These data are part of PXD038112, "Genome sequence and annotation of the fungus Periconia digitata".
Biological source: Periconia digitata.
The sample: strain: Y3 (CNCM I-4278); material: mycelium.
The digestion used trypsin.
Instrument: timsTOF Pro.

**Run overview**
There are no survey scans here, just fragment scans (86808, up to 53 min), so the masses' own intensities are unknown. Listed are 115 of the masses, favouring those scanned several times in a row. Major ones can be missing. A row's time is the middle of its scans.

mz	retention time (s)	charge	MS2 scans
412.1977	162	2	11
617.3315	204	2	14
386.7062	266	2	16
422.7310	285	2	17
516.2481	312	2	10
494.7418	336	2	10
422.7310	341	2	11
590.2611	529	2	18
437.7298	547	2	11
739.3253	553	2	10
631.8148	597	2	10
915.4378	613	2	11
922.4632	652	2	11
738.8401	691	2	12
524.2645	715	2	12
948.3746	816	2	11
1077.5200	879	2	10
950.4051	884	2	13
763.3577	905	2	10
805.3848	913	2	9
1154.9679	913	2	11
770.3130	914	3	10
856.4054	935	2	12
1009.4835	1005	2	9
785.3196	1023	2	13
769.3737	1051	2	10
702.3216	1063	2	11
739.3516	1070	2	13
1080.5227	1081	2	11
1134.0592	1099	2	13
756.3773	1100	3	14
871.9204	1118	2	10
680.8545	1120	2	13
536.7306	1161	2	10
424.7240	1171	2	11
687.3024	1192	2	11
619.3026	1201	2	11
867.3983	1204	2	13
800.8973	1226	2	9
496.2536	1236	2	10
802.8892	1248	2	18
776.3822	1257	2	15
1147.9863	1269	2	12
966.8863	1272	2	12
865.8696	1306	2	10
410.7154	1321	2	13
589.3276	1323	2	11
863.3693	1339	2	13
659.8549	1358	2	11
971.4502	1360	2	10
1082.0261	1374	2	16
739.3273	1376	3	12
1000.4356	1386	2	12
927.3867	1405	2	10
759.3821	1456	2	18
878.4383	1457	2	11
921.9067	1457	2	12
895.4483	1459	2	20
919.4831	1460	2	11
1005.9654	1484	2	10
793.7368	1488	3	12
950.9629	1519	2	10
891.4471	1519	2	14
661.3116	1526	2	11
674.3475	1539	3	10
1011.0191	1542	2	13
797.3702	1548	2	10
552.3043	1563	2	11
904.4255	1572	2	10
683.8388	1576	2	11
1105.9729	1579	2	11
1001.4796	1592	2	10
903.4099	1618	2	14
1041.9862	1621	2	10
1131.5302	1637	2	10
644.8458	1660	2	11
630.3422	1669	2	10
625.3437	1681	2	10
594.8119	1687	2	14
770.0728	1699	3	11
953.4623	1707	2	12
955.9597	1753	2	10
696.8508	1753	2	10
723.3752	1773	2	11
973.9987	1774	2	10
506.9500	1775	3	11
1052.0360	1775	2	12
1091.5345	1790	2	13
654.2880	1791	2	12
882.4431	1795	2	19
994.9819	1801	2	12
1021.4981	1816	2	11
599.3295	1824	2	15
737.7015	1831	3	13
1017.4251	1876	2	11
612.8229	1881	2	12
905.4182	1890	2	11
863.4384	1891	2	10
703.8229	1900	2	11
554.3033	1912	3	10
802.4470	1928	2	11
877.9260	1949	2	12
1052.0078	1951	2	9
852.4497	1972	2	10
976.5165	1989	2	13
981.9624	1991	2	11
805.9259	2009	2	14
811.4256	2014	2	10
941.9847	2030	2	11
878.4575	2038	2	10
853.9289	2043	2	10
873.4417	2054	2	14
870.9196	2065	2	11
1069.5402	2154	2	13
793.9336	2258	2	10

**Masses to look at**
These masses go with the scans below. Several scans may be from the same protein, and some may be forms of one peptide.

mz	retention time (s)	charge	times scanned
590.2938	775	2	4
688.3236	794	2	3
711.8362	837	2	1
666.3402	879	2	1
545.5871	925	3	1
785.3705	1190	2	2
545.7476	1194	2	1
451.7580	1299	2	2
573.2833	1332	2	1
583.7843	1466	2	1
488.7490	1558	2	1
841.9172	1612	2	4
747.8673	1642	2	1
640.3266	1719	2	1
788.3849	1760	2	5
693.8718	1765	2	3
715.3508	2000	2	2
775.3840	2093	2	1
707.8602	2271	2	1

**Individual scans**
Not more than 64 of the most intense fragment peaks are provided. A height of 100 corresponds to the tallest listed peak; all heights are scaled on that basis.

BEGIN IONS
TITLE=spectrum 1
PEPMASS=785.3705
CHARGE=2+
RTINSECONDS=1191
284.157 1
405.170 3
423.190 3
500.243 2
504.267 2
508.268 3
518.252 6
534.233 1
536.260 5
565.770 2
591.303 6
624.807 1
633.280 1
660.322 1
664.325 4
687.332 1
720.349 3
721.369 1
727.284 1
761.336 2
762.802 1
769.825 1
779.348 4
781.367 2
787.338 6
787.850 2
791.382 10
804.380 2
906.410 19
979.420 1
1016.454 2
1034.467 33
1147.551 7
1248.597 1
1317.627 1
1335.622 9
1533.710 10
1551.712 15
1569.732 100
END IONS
Matched peaks: 504.27: y4; 591.30: y5; 720.35: y6; 791.38: y7; 906.41: y8; 1034.47: y9; 1147.55: y10; 1248.60: y11; 624.81: y11^2; 1335.62: y12; 423.19: b4; 536.26: b5; 664.33: b6; 779.35: b7; 979.42: b9; 1016.45: y9-H2O; 565.77: y10-NH3^2; 1317.63: y12-H2O; 405.17: b4-H2O; 518.25: b5-H2O; 761.34: b7-H2O; 1569.73: parent
Candidates:
  FSSTIQDAESTEVR (0.99)

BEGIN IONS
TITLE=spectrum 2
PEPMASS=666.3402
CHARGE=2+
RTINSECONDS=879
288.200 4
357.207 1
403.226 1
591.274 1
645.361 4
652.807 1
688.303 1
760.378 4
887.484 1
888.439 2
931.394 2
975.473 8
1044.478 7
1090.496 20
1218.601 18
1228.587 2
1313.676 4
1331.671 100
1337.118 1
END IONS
Matched peaks: 288.20: y2; 403.23: y3; 645.36: y5; 760.38: y6; 888.44: y7; 975.47: y8; 1090.50: y9; 1218.60: y10; 357.21: b3; 1044.48: b9; 1331.67: parent
Candidates:
  IKDSQDELDLR (0.99)

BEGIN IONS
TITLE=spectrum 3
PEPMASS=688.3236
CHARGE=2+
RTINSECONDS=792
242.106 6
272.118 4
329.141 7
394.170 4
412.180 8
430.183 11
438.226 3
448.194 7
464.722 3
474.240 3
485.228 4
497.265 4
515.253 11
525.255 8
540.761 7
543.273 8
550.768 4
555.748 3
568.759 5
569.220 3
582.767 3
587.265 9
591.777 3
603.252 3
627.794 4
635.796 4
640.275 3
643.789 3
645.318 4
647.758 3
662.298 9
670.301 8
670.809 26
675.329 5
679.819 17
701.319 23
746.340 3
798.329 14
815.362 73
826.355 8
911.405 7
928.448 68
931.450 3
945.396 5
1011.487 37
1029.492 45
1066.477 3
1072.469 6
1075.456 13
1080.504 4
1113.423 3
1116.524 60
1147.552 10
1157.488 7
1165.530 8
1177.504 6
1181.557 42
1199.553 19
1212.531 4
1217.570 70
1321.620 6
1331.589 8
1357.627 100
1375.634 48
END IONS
Matched peaks: 701.32: y5; 815.36: y6; 928.45: y7; 464.72: y7^2; 1029.49: y8; 515.25: y8^2; 1116.52: y9; 1217.57: y10; 448.19: b5; 675.33: b7; 1066.48: b10; 798.33: y6-NH3; 1011.49: y8-H2O; 1199.55: y10-H2O; 635.80: y11-H2O^2; 329.14: b4-H2O; 430.18: b5-H2O; 543.27: b6-H2O; 679.82: parent-NH3^2; 1375.63: parent
Candidates:
  SATSTLNNNYYK (0.99)

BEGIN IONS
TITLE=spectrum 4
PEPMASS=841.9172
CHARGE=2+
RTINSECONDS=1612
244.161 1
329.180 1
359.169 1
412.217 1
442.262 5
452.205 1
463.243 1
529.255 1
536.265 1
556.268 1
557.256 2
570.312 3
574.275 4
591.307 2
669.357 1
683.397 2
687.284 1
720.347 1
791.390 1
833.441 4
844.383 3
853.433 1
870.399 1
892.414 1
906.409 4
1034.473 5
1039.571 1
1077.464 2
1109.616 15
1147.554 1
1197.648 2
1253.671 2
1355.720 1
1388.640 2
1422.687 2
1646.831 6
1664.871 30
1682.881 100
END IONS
Compared with scan 1, the neutral mass is about 113.09 Da heavier. The peaks in common include scan 1's y5, y6, y7, y8, y9 and y10.
Matched peaks: 591.31: y5; 720.35: y6; 791.39: y7; 906.41: y8; 1034.47: y9; 1147.55: y10; 574.28: y10^2; 1422.69: y13; 536.27: b5
Candidates:
  LFSSTIQDAESTEVR (0.90)

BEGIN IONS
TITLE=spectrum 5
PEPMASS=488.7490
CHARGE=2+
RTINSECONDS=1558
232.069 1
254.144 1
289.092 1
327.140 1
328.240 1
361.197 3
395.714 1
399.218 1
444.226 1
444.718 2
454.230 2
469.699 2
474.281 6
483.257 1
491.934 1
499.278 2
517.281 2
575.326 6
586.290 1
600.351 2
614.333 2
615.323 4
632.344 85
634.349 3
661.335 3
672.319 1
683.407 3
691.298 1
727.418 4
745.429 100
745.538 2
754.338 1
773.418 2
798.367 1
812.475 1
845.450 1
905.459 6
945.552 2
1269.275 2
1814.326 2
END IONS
Matched peaks: 361.20: y2; 474.28: y3; 575.33: y4; 632.34: y5; 745.43: y6; 905.46: y7; 232.07: b2; 614.33: y5-H2O; 615.32: y5-NH3; 727.42: y6-H2O; 444.23: y7-H2O^2; 444.72: y7-NH3^2; 327.14: b3-H2O
Candidates:
  AC(cam)IGTLWR (0.99)

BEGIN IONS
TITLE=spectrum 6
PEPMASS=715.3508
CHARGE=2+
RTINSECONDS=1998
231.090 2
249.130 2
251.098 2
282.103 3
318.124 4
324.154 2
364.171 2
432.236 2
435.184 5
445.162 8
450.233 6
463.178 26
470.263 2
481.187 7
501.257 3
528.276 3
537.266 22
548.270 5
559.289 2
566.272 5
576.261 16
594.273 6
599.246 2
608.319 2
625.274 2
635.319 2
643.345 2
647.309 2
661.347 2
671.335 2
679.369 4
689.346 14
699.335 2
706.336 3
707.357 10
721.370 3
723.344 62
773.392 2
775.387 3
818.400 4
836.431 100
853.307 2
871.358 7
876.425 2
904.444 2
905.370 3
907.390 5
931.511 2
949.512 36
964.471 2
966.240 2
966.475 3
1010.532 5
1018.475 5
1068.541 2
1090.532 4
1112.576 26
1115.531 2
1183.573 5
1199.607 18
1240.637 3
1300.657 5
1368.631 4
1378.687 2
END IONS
Matched peaks: 450.23: y4; 537.27: y5; 723.34: y6; 836.43: y7; 949.51: y8; 1112.58: y9; 1199.61: y10; 1300.66: y11; 318.12: b3; 481.19: b4; 594.27: b5; 707.36: b6; 931.51: y8-H2O; 463.18: b4-H2O; 576.26: b5-H2O; 689.35: b6-H2O
Candidates:
  ETSYILWSTMAK (0.99)

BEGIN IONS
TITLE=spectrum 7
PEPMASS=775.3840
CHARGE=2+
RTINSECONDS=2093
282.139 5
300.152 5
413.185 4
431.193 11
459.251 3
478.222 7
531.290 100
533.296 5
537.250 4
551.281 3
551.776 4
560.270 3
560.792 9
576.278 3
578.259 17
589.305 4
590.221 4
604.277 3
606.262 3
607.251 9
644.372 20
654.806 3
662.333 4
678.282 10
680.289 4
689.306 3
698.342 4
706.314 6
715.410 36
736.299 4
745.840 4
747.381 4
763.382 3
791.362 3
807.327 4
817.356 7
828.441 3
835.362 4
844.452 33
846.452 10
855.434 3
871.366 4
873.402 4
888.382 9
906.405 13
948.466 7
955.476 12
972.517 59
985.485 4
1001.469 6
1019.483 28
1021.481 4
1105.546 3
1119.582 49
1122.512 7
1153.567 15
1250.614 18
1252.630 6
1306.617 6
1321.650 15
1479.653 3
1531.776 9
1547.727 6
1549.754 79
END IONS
Matched peaks: 531.29: y5; 644.37: y6; 715.41: y7; 844.45: y8; 972.52: y9; 1119.58: y10; 1250.61: y11; 1321.65: y12; 300.15: b3; 431.19: b4; 578.26: b5; 706.31: b6; 835.36: b7; 906.41: b8; 1019.48: b9; 955.48: y9-NH3; 551.28: y10-H2O^2; 551.78: y10-NH3^2; 282.14: b3-H2O; 413.19: b4-H2O; 817.36: b7-H2O; 888.38: b8-H2O; 1001.47: b9-H2O; 1549.75: parent
Candidates:
  EVAMFQEAIPGMVK (0.99)

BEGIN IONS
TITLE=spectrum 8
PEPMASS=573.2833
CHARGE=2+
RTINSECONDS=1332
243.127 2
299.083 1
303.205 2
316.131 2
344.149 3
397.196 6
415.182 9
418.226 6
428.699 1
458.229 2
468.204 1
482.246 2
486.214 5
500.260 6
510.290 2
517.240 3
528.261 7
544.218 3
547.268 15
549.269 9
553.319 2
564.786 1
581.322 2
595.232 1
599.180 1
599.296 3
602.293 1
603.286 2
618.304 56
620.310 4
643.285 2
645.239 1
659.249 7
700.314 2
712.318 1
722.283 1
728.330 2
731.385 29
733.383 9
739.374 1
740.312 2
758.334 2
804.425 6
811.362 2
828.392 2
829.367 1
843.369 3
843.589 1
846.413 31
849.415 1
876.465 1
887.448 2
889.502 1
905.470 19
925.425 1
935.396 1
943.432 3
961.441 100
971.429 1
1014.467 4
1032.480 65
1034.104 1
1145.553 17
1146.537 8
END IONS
Matched peaks: 303.21: y3; 418.23: y4; 547.27: y5; 618.30: y6; 731.39: y7; 846.41: y8; 961.44: y9; 1032.48: y10; 415.18: b4; 528.26: b5; 599.30: b6; 728.33: b7; 843.37: b8; 828.39: y8-H2O; 943.43: y9-H2O; 1014.47: y10-H2O; 1145.55: parent
Candidates:
  LADDLAEDVGK (0.99)

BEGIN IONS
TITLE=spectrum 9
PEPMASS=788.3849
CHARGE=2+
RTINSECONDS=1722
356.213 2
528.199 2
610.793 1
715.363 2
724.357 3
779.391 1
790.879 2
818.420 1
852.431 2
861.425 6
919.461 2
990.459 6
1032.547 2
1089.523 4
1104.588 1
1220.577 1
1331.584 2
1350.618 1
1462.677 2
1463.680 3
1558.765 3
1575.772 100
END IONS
Matched peaks: 724.36: y6; 861.43: y7; 990.46: y8; 1089.52: y9; 1220.58: y10; 610.79: y10^2; 1462.68: y12; 356.21: b3; 715.36: b6; 852.43: b7; 1331.58: y11-H2O; 779.39: parent-H2O^2; 1575.77: parent; 1463.68: y12 iso1
Candidates:
  LLEMVEHSYEGIR (0.99)

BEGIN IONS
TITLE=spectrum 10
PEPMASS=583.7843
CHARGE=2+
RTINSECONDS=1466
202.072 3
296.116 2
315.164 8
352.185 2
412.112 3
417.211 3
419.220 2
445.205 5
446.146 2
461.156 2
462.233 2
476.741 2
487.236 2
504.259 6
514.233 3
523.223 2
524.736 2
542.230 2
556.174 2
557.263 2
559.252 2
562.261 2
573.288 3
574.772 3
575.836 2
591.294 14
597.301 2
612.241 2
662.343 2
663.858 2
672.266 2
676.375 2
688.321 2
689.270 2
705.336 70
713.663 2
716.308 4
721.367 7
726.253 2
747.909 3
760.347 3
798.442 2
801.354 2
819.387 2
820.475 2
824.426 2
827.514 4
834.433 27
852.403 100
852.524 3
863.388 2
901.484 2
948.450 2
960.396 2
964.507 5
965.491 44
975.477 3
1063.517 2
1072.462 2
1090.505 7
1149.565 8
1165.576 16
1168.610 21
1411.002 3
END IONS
Matched peaks: 504.26: y4; 591.29: y5; 705.34: y6; 852.40: y7; 965.49: y8; 315.16: b3; 462.23: b4; 487.24: y4-NH3; 573.29: y5-H2O; 445.21: b4-NH3; 559.25: b5-NH3; 446.15: internal NSDE
Candidates:
  SNLFNSDELK (0.99)

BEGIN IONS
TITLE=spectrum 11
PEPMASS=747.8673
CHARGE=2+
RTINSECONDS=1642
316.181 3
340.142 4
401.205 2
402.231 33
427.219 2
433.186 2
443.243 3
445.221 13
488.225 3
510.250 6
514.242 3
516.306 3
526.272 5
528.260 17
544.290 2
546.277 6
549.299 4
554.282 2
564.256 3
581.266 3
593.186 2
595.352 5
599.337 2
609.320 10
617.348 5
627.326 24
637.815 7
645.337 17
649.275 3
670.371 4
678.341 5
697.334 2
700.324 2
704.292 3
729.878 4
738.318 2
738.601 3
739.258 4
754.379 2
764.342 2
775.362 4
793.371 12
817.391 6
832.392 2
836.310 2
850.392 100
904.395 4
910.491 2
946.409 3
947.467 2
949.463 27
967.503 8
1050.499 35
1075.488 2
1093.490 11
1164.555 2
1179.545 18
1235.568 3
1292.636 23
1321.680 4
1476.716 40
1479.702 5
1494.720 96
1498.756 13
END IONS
Matched peaks: 402.23: y4; 549.30: y5; 678.34: y6; 793.37: y7; 850.39: y8; 949.46: y9; 1050.50: y10; 1179.55: y11; 1292.64: y12; 697.33: y13^2; 316.18: b3; 445.22: b4; 546.28: b5; 645.34: b6; 817.39: b8; 1093.49: b10; 775.36: y7-H2O; 832.39: y8-H2O; 581.27: y11-H2O^2; 637.82: y12-H2O^2; 427.22: b4-H2O; 528.26: b5-H2O; 627.33: b6-H2O; 1075.49: b10-H2O; 617.35: a6; 1494.72: parent
Candidates:
  TTLETVGDEFPGTK (0.99)

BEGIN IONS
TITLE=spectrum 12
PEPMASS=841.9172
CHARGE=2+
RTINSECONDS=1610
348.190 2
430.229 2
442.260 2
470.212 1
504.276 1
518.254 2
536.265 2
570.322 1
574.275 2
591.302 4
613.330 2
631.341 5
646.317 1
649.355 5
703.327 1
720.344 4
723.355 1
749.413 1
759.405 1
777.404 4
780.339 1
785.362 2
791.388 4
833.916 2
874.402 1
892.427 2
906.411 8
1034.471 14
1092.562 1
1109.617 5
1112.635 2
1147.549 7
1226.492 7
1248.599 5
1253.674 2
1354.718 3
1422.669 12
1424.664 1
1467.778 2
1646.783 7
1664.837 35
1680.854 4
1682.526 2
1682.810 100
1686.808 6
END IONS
Same precursor as scan 4 and at about the same time. Shared peaks include that scan's y5, y6, y7, y8, y9, y10, y10^2 and y13.
Matched peaks: 504.28: y4; 591.30: y5; 720.34: y6; 791.39: y7; 906.41: y8; 1034.47: y9; 1147.55: y10; 574.28: y10^2; 1248.60: y11; 1422.67: y13; 785.36: y14^2; 348.19: b3; 536.27: b5; 649.36: b6; 777.40: b7; 892.43: b8; 703.33: y6-NH3; 518.25: b5-H2O; 631.34: b6-H2O; 759.41: b7-H2O; 749.41: a7; 1682.81: parent; 430.23: internal STIQ
Candidates:
  LFSSTIQDAESTEVR (0.99)

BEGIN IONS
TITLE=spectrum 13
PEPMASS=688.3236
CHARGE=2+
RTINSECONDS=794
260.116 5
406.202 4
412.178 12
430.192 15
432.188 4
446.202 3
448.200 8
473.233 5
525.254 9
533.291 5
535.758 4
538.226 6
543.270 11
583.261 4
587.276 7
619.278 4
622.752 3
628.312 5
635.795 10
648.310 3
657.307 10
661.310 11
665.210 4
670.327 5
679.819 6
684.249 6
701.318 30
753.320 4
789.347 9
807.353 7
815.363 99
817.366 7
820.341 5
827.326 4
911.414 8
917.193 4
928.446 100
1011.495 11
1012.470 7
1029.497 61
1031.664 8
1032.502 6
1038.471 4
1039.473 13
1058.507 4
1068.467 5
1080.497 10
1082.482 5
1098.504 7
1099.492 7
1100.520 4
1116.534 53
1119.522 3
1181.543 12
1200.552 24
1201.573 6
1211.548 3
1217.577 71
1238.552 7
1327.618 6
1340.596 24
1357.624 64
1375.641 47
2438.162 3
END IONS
The same precursor as scan 3 and at about the same time. Shared peaks include that scan's b5, y5, y6, y7, y8, y9 and y10.
Matched peaks: 473.23: y3; 587.28: y4; 701.32: y5; 815.36: y6; 928.45: y7; 1029.50: y8; 1116.53: y9; 1217.58: y10; 448.20: b5; 911.41: y7-NH3; 1011.50: y8-H2O; 1012.47: y8-NH3; 1098.50: y9-H2O; 1099.49: y9-NH3; 1200.55: y10-NH3; 635.80: y11-H2O^2; 430.19: b5-H2O; 543.27: b6-H2O; 657.31: b7-H2O; 1211.55: b11-H2O; 679.82: parent-NH3^2; 1375.64: parent
Candidates:
  SATSTLNNNYYK (0.99)

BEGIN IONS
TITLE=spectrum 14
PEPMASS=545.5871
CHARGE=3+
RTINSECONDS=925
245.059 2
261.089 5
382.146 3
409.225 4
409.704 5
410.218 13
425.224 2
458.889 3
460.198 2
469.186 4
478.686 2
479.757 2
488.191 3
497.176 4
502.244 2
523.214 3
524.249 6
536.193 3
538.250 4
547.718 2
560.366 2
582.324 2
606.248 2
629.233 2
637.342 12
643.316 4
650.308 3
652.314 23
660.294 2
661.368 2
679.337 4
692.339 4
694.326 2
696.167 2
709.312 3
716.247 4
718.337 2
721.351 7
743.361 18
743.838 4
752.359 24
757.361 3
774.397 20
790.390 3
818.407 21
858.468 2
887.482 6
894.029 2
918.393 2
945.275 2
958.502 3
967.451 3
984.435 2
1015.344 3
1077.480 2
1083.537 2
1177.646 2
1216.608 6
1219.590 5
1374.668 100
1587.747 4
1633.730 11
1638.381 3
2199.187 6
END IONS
Matched peaks: 409.23: y3; 524.25: y4; 637.34: y5; 774.40: y6; 887.48: y7; 958.50: y8; 479.76: y8^2; 1216.61: y10; 652.31: y11^2; 1374.67: y12; 752.36: y13^2; 261.09: b2; 757.36: y6-NH3; 643.32: y11-H2O^2; 679.34: y12-NH3^2; 743.36: y13-H2O^2; 743.84: y13-NH3^2
Candidates:
  MEASEEALHLDHPR (0.99)

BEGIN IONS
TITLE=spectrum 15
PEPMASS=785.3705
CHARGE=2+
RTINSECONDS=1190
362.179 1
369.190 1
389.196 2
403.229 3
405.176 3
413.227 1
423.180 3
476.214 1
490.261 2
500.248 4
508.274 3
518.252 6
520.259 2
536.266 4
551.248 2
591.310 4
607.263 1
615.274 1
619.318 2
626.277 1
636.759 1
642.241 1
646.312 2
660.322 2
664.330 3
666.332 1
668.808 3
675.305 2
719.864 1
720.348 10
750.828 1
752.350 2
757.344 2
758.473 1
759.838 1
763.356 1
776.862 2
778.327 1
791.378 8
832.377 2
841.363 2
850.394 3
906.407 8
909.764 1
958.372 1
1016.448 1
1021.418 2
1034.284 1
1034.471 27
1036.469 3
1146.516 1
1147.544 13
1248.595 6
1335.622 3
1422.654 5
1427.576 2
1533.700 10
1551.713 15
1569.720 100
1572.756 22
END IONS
The same precursor as scan 1 and at about the same time. The peaks in common include scan 1's y5, y6, y7, y8, y9, y10, y11 and y12.
Matched peaks: 403.23: y3; 591.31: y5; 720.35: y6; 791.38: y7; 906.41: y8; 1034.47: y9; 1147.54: y10; 1248.60: y11; 1335.62: y12; 1422.65: y13; 423.18: b4; 536.27: b5; 664.33: b6; 850.39: b8; 1016.45: y9-H2O; 405.18: b4-H2O; 518.25: b5-H2O; 646.31: b6-H2O; 832.38: b8-H2O; 508.27: a5; 776.86: parent-NH3^2; 1569.72: parent; 389.20: internal SSTI
Candidates:
  FSSTIQDAESTEVR (0.99)

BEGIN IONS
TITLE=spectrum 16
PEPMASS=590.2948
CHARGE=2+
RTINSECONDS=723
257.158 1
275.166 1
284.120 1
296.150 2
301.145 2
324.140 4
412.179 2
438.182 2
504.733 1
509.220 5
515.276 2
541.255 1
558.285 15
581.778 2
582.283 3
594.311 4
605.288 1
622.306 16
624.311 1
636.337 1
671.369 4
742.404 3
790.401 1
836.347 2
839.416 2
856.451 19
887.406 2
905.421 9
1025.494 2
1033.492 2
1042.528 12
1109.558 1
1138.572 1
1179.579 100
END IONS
Matched peaks: 275.17: y2; 558.29: y5; 671.37: y6; 742.40: y7; 856.45: y8; 1042.53: y9; 324.14: b2; 438.18: b3; 509.22: b4; 622.31: b5; 790.40: b7; 905.42: b8; 1033.49: b9; 257.16: y2-H2O; 541.26: y5-NH3; 839.42: y8-NH3; 1025.49: y9-NH3; 605.29: b5-NH3; 887.41: b8-H2O; 296.15: a2; 594.31: a5; 581.78: parent-NH3^2; 1179.58: parent; 284.12: internal PAD; 412.18: internal PADQ
Candidates:
  HWNALPADQK (0.99)

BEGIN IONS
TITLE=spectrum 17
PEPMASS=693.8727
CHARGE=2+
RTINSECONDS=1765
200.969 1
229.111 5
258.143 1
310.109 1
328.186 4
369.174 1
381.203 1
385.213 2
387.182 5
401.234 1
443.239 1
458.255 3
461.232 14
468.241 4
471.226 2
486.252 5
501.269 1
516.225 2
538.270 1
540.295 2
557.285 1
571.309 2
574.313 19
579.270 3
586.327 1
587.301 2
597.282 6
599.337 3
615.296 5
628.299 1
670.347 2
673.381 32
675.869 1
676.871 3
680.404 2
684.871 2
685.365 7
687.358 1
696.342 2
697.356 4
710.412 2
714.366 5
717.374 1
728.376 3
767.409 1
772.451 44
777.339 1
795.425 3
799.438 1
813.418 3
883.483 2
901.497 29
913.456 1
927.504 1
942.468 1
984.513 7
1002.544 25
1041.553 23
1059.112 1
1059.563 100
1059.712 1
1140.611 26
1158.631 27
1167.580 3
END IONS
Matched peaks: 461.23: y4; 574.31: y5; 673.38: y6; 772.45: y7; 901.50: y8; 1002.54: y9; 1059.56: y10; 1158.63: y11; 328.19: b3; 385.21: b4; 486.25: b5; 615.30: b6; 714.37: b7; 258.14: y2-NH3; 557.29: y5-NH3; 883.48: y8-H2O; 1041.55: y10-H2O; 1140.61: y11-H2O; 571.31: y11-NH3^2; 468.24: b5-H2O; 597.28: b6-H2O; 795.43: b8-H2O; 458.26: a5; 587.30: a6; 684.87: parent-H2O^2; 685.37: parent-NH3^2
Candidates:
  DLVGTEVVIEGQK (0.99)

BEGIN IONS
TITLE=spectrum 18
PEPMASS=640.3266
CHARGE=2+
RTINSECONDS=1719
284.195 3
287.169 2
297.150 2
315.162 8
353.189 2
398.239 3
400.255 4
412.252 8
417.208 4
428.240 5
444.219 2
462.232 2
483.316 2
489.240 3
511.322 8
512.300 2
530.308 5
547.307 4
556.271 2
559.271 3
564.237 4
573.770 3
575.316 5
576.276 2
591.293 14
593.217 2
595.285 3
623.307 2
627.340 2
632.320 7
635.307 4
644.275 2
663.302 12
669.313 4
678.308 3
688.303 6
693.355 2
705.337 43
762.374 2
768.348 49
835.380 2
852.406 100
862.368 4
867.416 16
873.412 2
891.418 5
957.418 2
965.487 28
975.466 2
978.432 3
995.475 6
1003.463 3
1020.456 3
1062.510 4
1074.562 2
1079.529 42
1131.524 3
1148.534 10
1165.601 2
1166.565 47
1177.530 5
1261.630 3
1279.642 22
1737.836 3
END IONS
Relative to scan 10, this peptide measures about 113.08 Da heavier. Shared peaks include that scan's y5, y6, y7 and y8. Shifted by that mass: scan 10's b4 to 575.32 (b5 here).
Matched peaks: 591.29: y5; 705.34: y6; 852.41: y7; 965.49: y8; 1079.53: y9; 1166.57: y10; 315.16: b3; 575.32: b5; 891.42: b8; 1020.46: b9; 688.30: y6-NH3; 835.38: y7-NH3; 1062.51: y9-NH3; 297.15: b3-H2O; 873.41: b8-H2O; 287.17: a3; 1279.64: parent; 462.23: internal SNLF; 489.24: internal NLFN
Candidates:
  ISNLFNSDELK (0.99)

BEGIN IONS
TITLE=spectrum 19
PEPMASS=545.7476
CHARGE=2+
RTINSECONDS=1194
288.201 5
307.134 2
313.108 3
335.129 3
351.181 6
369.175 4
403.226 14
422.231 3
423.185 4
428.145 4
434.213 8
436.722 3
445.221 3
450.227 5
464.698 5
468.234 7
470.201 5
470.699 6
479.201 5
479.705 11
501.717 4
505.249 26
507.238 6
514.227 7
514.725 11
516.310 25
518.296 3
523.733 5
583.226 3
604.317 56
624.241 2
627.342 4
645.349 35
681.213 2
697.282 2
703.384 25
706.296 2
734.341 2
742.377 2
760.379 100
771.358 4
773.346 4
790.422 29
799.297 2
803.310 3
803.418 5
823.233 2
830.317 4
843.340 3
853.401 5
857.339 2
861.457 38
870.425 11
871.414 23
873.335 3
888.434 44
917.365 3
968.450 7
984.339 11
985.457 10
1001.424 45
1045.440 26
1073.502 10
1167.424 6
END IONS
Relative to scan 2, this peptide measures about 241.19 Da lighter. Shared peaks include that scan's y2, y3, y5, y6 and y7.
Matched peaks: 288.20: y2; 403.23: y3; 516.31: y4; 645.35: y5; 760.38: y6; 888.43: y7; 627.34: y5-H2O; 870.43: y7-H2O; 871.41: y7-NH3; 313.11: b3-H2O
Candidates:
  DSQDELDLR (0.99)
Probably co-isolated: EVASVVAAGMR/2 at m/z 545.29, with 434.21: y4; 505.25: y5; 604.32: y6; 703.38: y7; 790.42: y8; 861.46: y9

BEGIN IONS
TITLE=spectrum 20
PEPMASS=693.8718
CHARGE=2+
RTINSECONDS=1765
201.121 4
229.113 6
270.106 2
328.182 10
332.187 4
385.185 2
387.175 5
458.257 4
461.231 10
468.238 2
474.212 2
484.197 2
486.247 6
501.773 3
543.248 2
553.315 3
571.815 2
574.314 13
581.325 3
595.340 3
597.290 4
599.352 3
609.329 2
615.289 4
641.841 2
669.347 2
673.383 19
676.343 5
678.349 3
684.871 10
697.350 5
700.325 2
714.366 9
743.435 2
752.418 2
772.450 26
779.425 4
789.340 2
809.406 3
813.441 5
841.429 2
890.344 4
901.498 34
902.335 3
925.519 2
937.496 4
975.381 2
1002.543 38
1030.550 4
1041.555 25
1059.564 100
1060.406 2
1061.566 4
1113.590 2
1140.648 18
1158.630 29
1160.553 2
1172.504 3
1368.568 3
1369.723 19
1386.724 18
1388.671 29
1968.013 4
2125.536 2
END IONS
The same precursor as scan 17 and at about the same time. Shared peaks include scan 17's y4, y5, y6, y7, y8, y9, y10 and y11.
Matched peaks: 332.19: y3; 461.23: y4; 574.31: y5; 673.38: y6; 772.45: y7; 901.50: y8; 1002.54: y9; 501.77: y9^2; 1059.56: y10; 1158.63: y11; 229.11: b2; 328.18: b3; 486.25: b5; 615.29: b6; 714.37: b7; 813.44: b8; 1041.56: y10-H2O; 468.24: b5-H2O; 597.29: b6-H2O; 201.12: a2; 458.26: a5; 684.87: parent-H2O^2
Candidates:
  DLVGTEVVIEGQK (0.99)

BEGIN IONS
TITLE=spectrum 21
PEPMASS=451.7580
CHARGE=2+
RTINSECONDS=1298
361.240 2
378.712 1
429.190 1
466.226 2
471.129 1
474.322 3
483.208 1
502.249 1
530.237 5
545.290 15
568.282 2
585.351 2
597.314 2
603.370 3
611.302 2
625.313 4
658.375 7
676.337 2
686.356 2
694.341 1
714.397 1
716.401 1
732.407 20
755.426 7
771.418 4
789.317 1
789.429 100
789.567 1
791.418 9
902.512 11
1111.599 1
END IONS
Matched peaks: 361.24: y3; 474.32: y4; 603.37: y5; 732.41: y6; 789.43: y7; 429.19: b4; 585.35: y5-H2O; 714.40: y6-H2O; 771.42: y7-H2O; 625.31: b6-H2O; 902.51: parent
Candidates:
  IGEELTLK (0.99)

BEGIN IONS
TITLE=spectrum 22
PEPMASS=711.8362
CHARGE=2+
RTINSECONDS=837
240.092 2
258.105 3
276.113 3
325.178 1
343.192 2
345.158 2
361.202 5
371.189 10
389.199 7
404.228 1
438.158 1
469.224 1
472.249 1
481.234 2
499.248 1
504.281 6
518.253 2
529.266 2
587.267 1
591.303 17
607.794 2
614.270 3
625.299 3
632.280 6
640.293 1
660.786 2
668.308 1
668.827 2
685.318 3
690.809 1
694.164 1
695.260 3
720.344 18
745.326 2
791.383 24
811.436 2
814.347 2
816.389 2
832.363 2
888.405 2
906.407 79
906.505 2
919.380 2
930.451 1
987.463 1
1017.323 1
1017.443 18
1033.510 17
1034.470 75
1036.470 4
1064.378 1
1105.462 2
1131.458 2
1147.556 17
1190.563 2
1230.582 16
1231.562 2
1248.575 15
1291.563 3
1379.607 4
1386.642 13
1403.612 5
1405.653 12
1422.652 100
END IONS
Compared with scan 1, the neutral mass is about 147.07 Da lighter. Shared peaks include that scan's y5, y6, y7, y8, y9 and y10. Moved by the same mass: scan 1's b4 to 276.11 (b3 here), b5 to 389.20 (b4 here), b7 to 632.28 (b6 here), b9 to 832.36 (b8 here).
Matched peaks: 504.28: y4; 591.30: y5; 720.34: y6; 791.38: y7; 906.41: y8; 1034.47: y9; 1147.56: y10; 668.31: y12^2; 276.11: b3; 389.20: b4; 632.28: b6; 832.36: b8; 919.38: b9; 1248.58: b12; 888.41: y8-H2O; 1017.44: y9-NH3; 1230.58: y11-H2O; 1231.56: y11-NH3; 258.11: b3-H2O; 371.19: b4-H2O; 499.25: b5-H2O; 614.27: b6-H2O; 685.32: b7-H2O; 814.35: b8-H2O; 1131.46: b11-H2O; 1422.65: parent; 343.19: internal TIQ
Candidates:
  SSTIQDAESTEVR (0.99)

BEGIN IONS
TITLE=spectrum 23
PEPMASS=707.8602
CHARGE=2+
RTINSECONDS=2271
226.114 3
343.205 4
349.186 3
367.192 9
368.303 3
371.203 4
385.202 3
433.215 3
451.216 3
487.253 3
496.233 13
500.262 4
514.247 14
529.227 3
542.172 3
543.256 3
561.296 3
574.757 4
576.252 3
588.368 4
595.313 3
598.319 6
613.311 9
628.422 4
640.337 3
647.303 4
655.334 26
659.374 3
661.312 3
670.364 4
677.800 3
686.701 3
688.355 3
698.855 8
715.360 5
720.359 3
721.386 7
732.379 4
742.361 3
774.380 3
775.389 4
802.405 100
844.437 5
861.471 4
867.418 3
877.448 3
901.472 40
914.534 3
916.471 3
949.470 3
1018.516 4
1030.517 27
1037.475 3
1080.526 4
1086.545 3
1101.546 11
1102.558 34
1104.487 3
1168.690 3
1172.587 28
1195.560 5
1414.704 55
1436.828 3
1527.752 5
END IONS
Matched peaks: 598.32: y5; 655.33: y6; 802.41: y7; 901.47: y8; 1030.52: y9; 1101.55: y10; 1172.59: y11; 385.20: b4; 514.25: b5; 613.31: b6; 367.19: b4-H2O; 496.23: b5-H2O; 595.31: b6-H2O; 742.36: b7-H2O; 698.86: parent-H2O^2; 1414.70: parent
Candidates:
  EIAAEVFGDIITH (0.99)

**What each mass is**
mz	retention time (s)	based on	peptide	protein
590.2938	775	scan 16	HWNALPADQK	Importin N-terminal domain-containing protein (A0A9W4XKM9)
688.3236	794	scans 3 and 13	SATSTLNNNYYK	Importin N-terminal domain-containing protein (A0A9W4XKM9)
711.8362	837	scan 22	SSTIQDAESTEVR	Importin N-terminal domain-containing protein (A0A9W4XKM9)
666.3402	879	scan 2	IKDSQDELDLR	Importin N-terminal domain-containing protein (A0A9W4XKM9)
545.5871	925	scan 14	MEASEEALHLDHPR	Importin N-terminal domain-containing protein (A0A9W4XKM9)
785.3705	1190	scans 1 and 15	FSSTIQDAESTEVR	Importin N-terminal domain-containing protein (A0A9W4XKM9)
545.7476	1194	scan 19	DSQDELDLR	Importin N-terminal domain-containing protein (A0A9W4XKM9)
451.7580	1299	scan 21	IGEELTLK	Importin N-terminal domain-containing protein (A0A9W4XKM9)
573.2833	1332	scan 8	LADDLAEDVGK	Importin N-terminal domain-containing protein (A0A9W4XKM9)
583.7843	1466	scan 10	SNLFNSDELK	Importin N-terminal domain-containing protein (A0A9W4XKM9)
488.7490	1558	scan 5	AC(cam)IGTLWR	Importin N-terminal domain-containing protein (A0A9W4XKM9)
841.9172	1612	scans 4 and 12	LFSSTIQDAESTEVR	Importin N-terminal domain-containing protein (A0A9W4XKM9)
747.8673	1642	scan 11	TTLETVGDEFPGTK	Importin N-terminal domain-containing protein (A0A9W4XKM9)
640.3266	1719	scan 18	ISNLFNSDELK	Importin N-terminal domain-containing protein (A0A9W4XKM9)
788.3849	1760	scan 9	LLEMVEHSYEGIR	Importin N-terminal domain-containing protein (A0A9W4XKM9)
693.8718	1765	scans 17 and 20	DLVGTEVVIEGQK	Importin N-terminal domain-containing protein (A0A9W4XKM9)
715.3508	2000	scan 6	ETSYILWSTMAK	Importin N-terminal domain-containing protein (A0A9W4XKM9)
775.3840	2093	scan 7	EVAMFQEAIPGMVK	Importin N-terminal domain-containing protein (A0A9W4XKM9)
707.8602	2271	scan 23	EIAAEVFGDIITH	Importin N-terminal domain-containing protein (A0A9W4XKM9)

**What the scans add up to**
- Scans 1, 2, 3, 4, 5, 6, 7, 8, 9, 10, 11, 12, 13, 14, 15, 16, 17, 18, 19, 20, 21, 22 and 23: 19 peptides of Importin N-terminal domain-containing protein (PDIGIT_LOCUS5063, A0A9W4XKM9). These scans cover residues 23-34, 69-78, 146-159, 165-179, 201-214, 294-301, 412-422, 482-492, 529-539, 566-579, 582-593, 631-643, 684-696, 712-724 and 726-733 of its 1081 residues.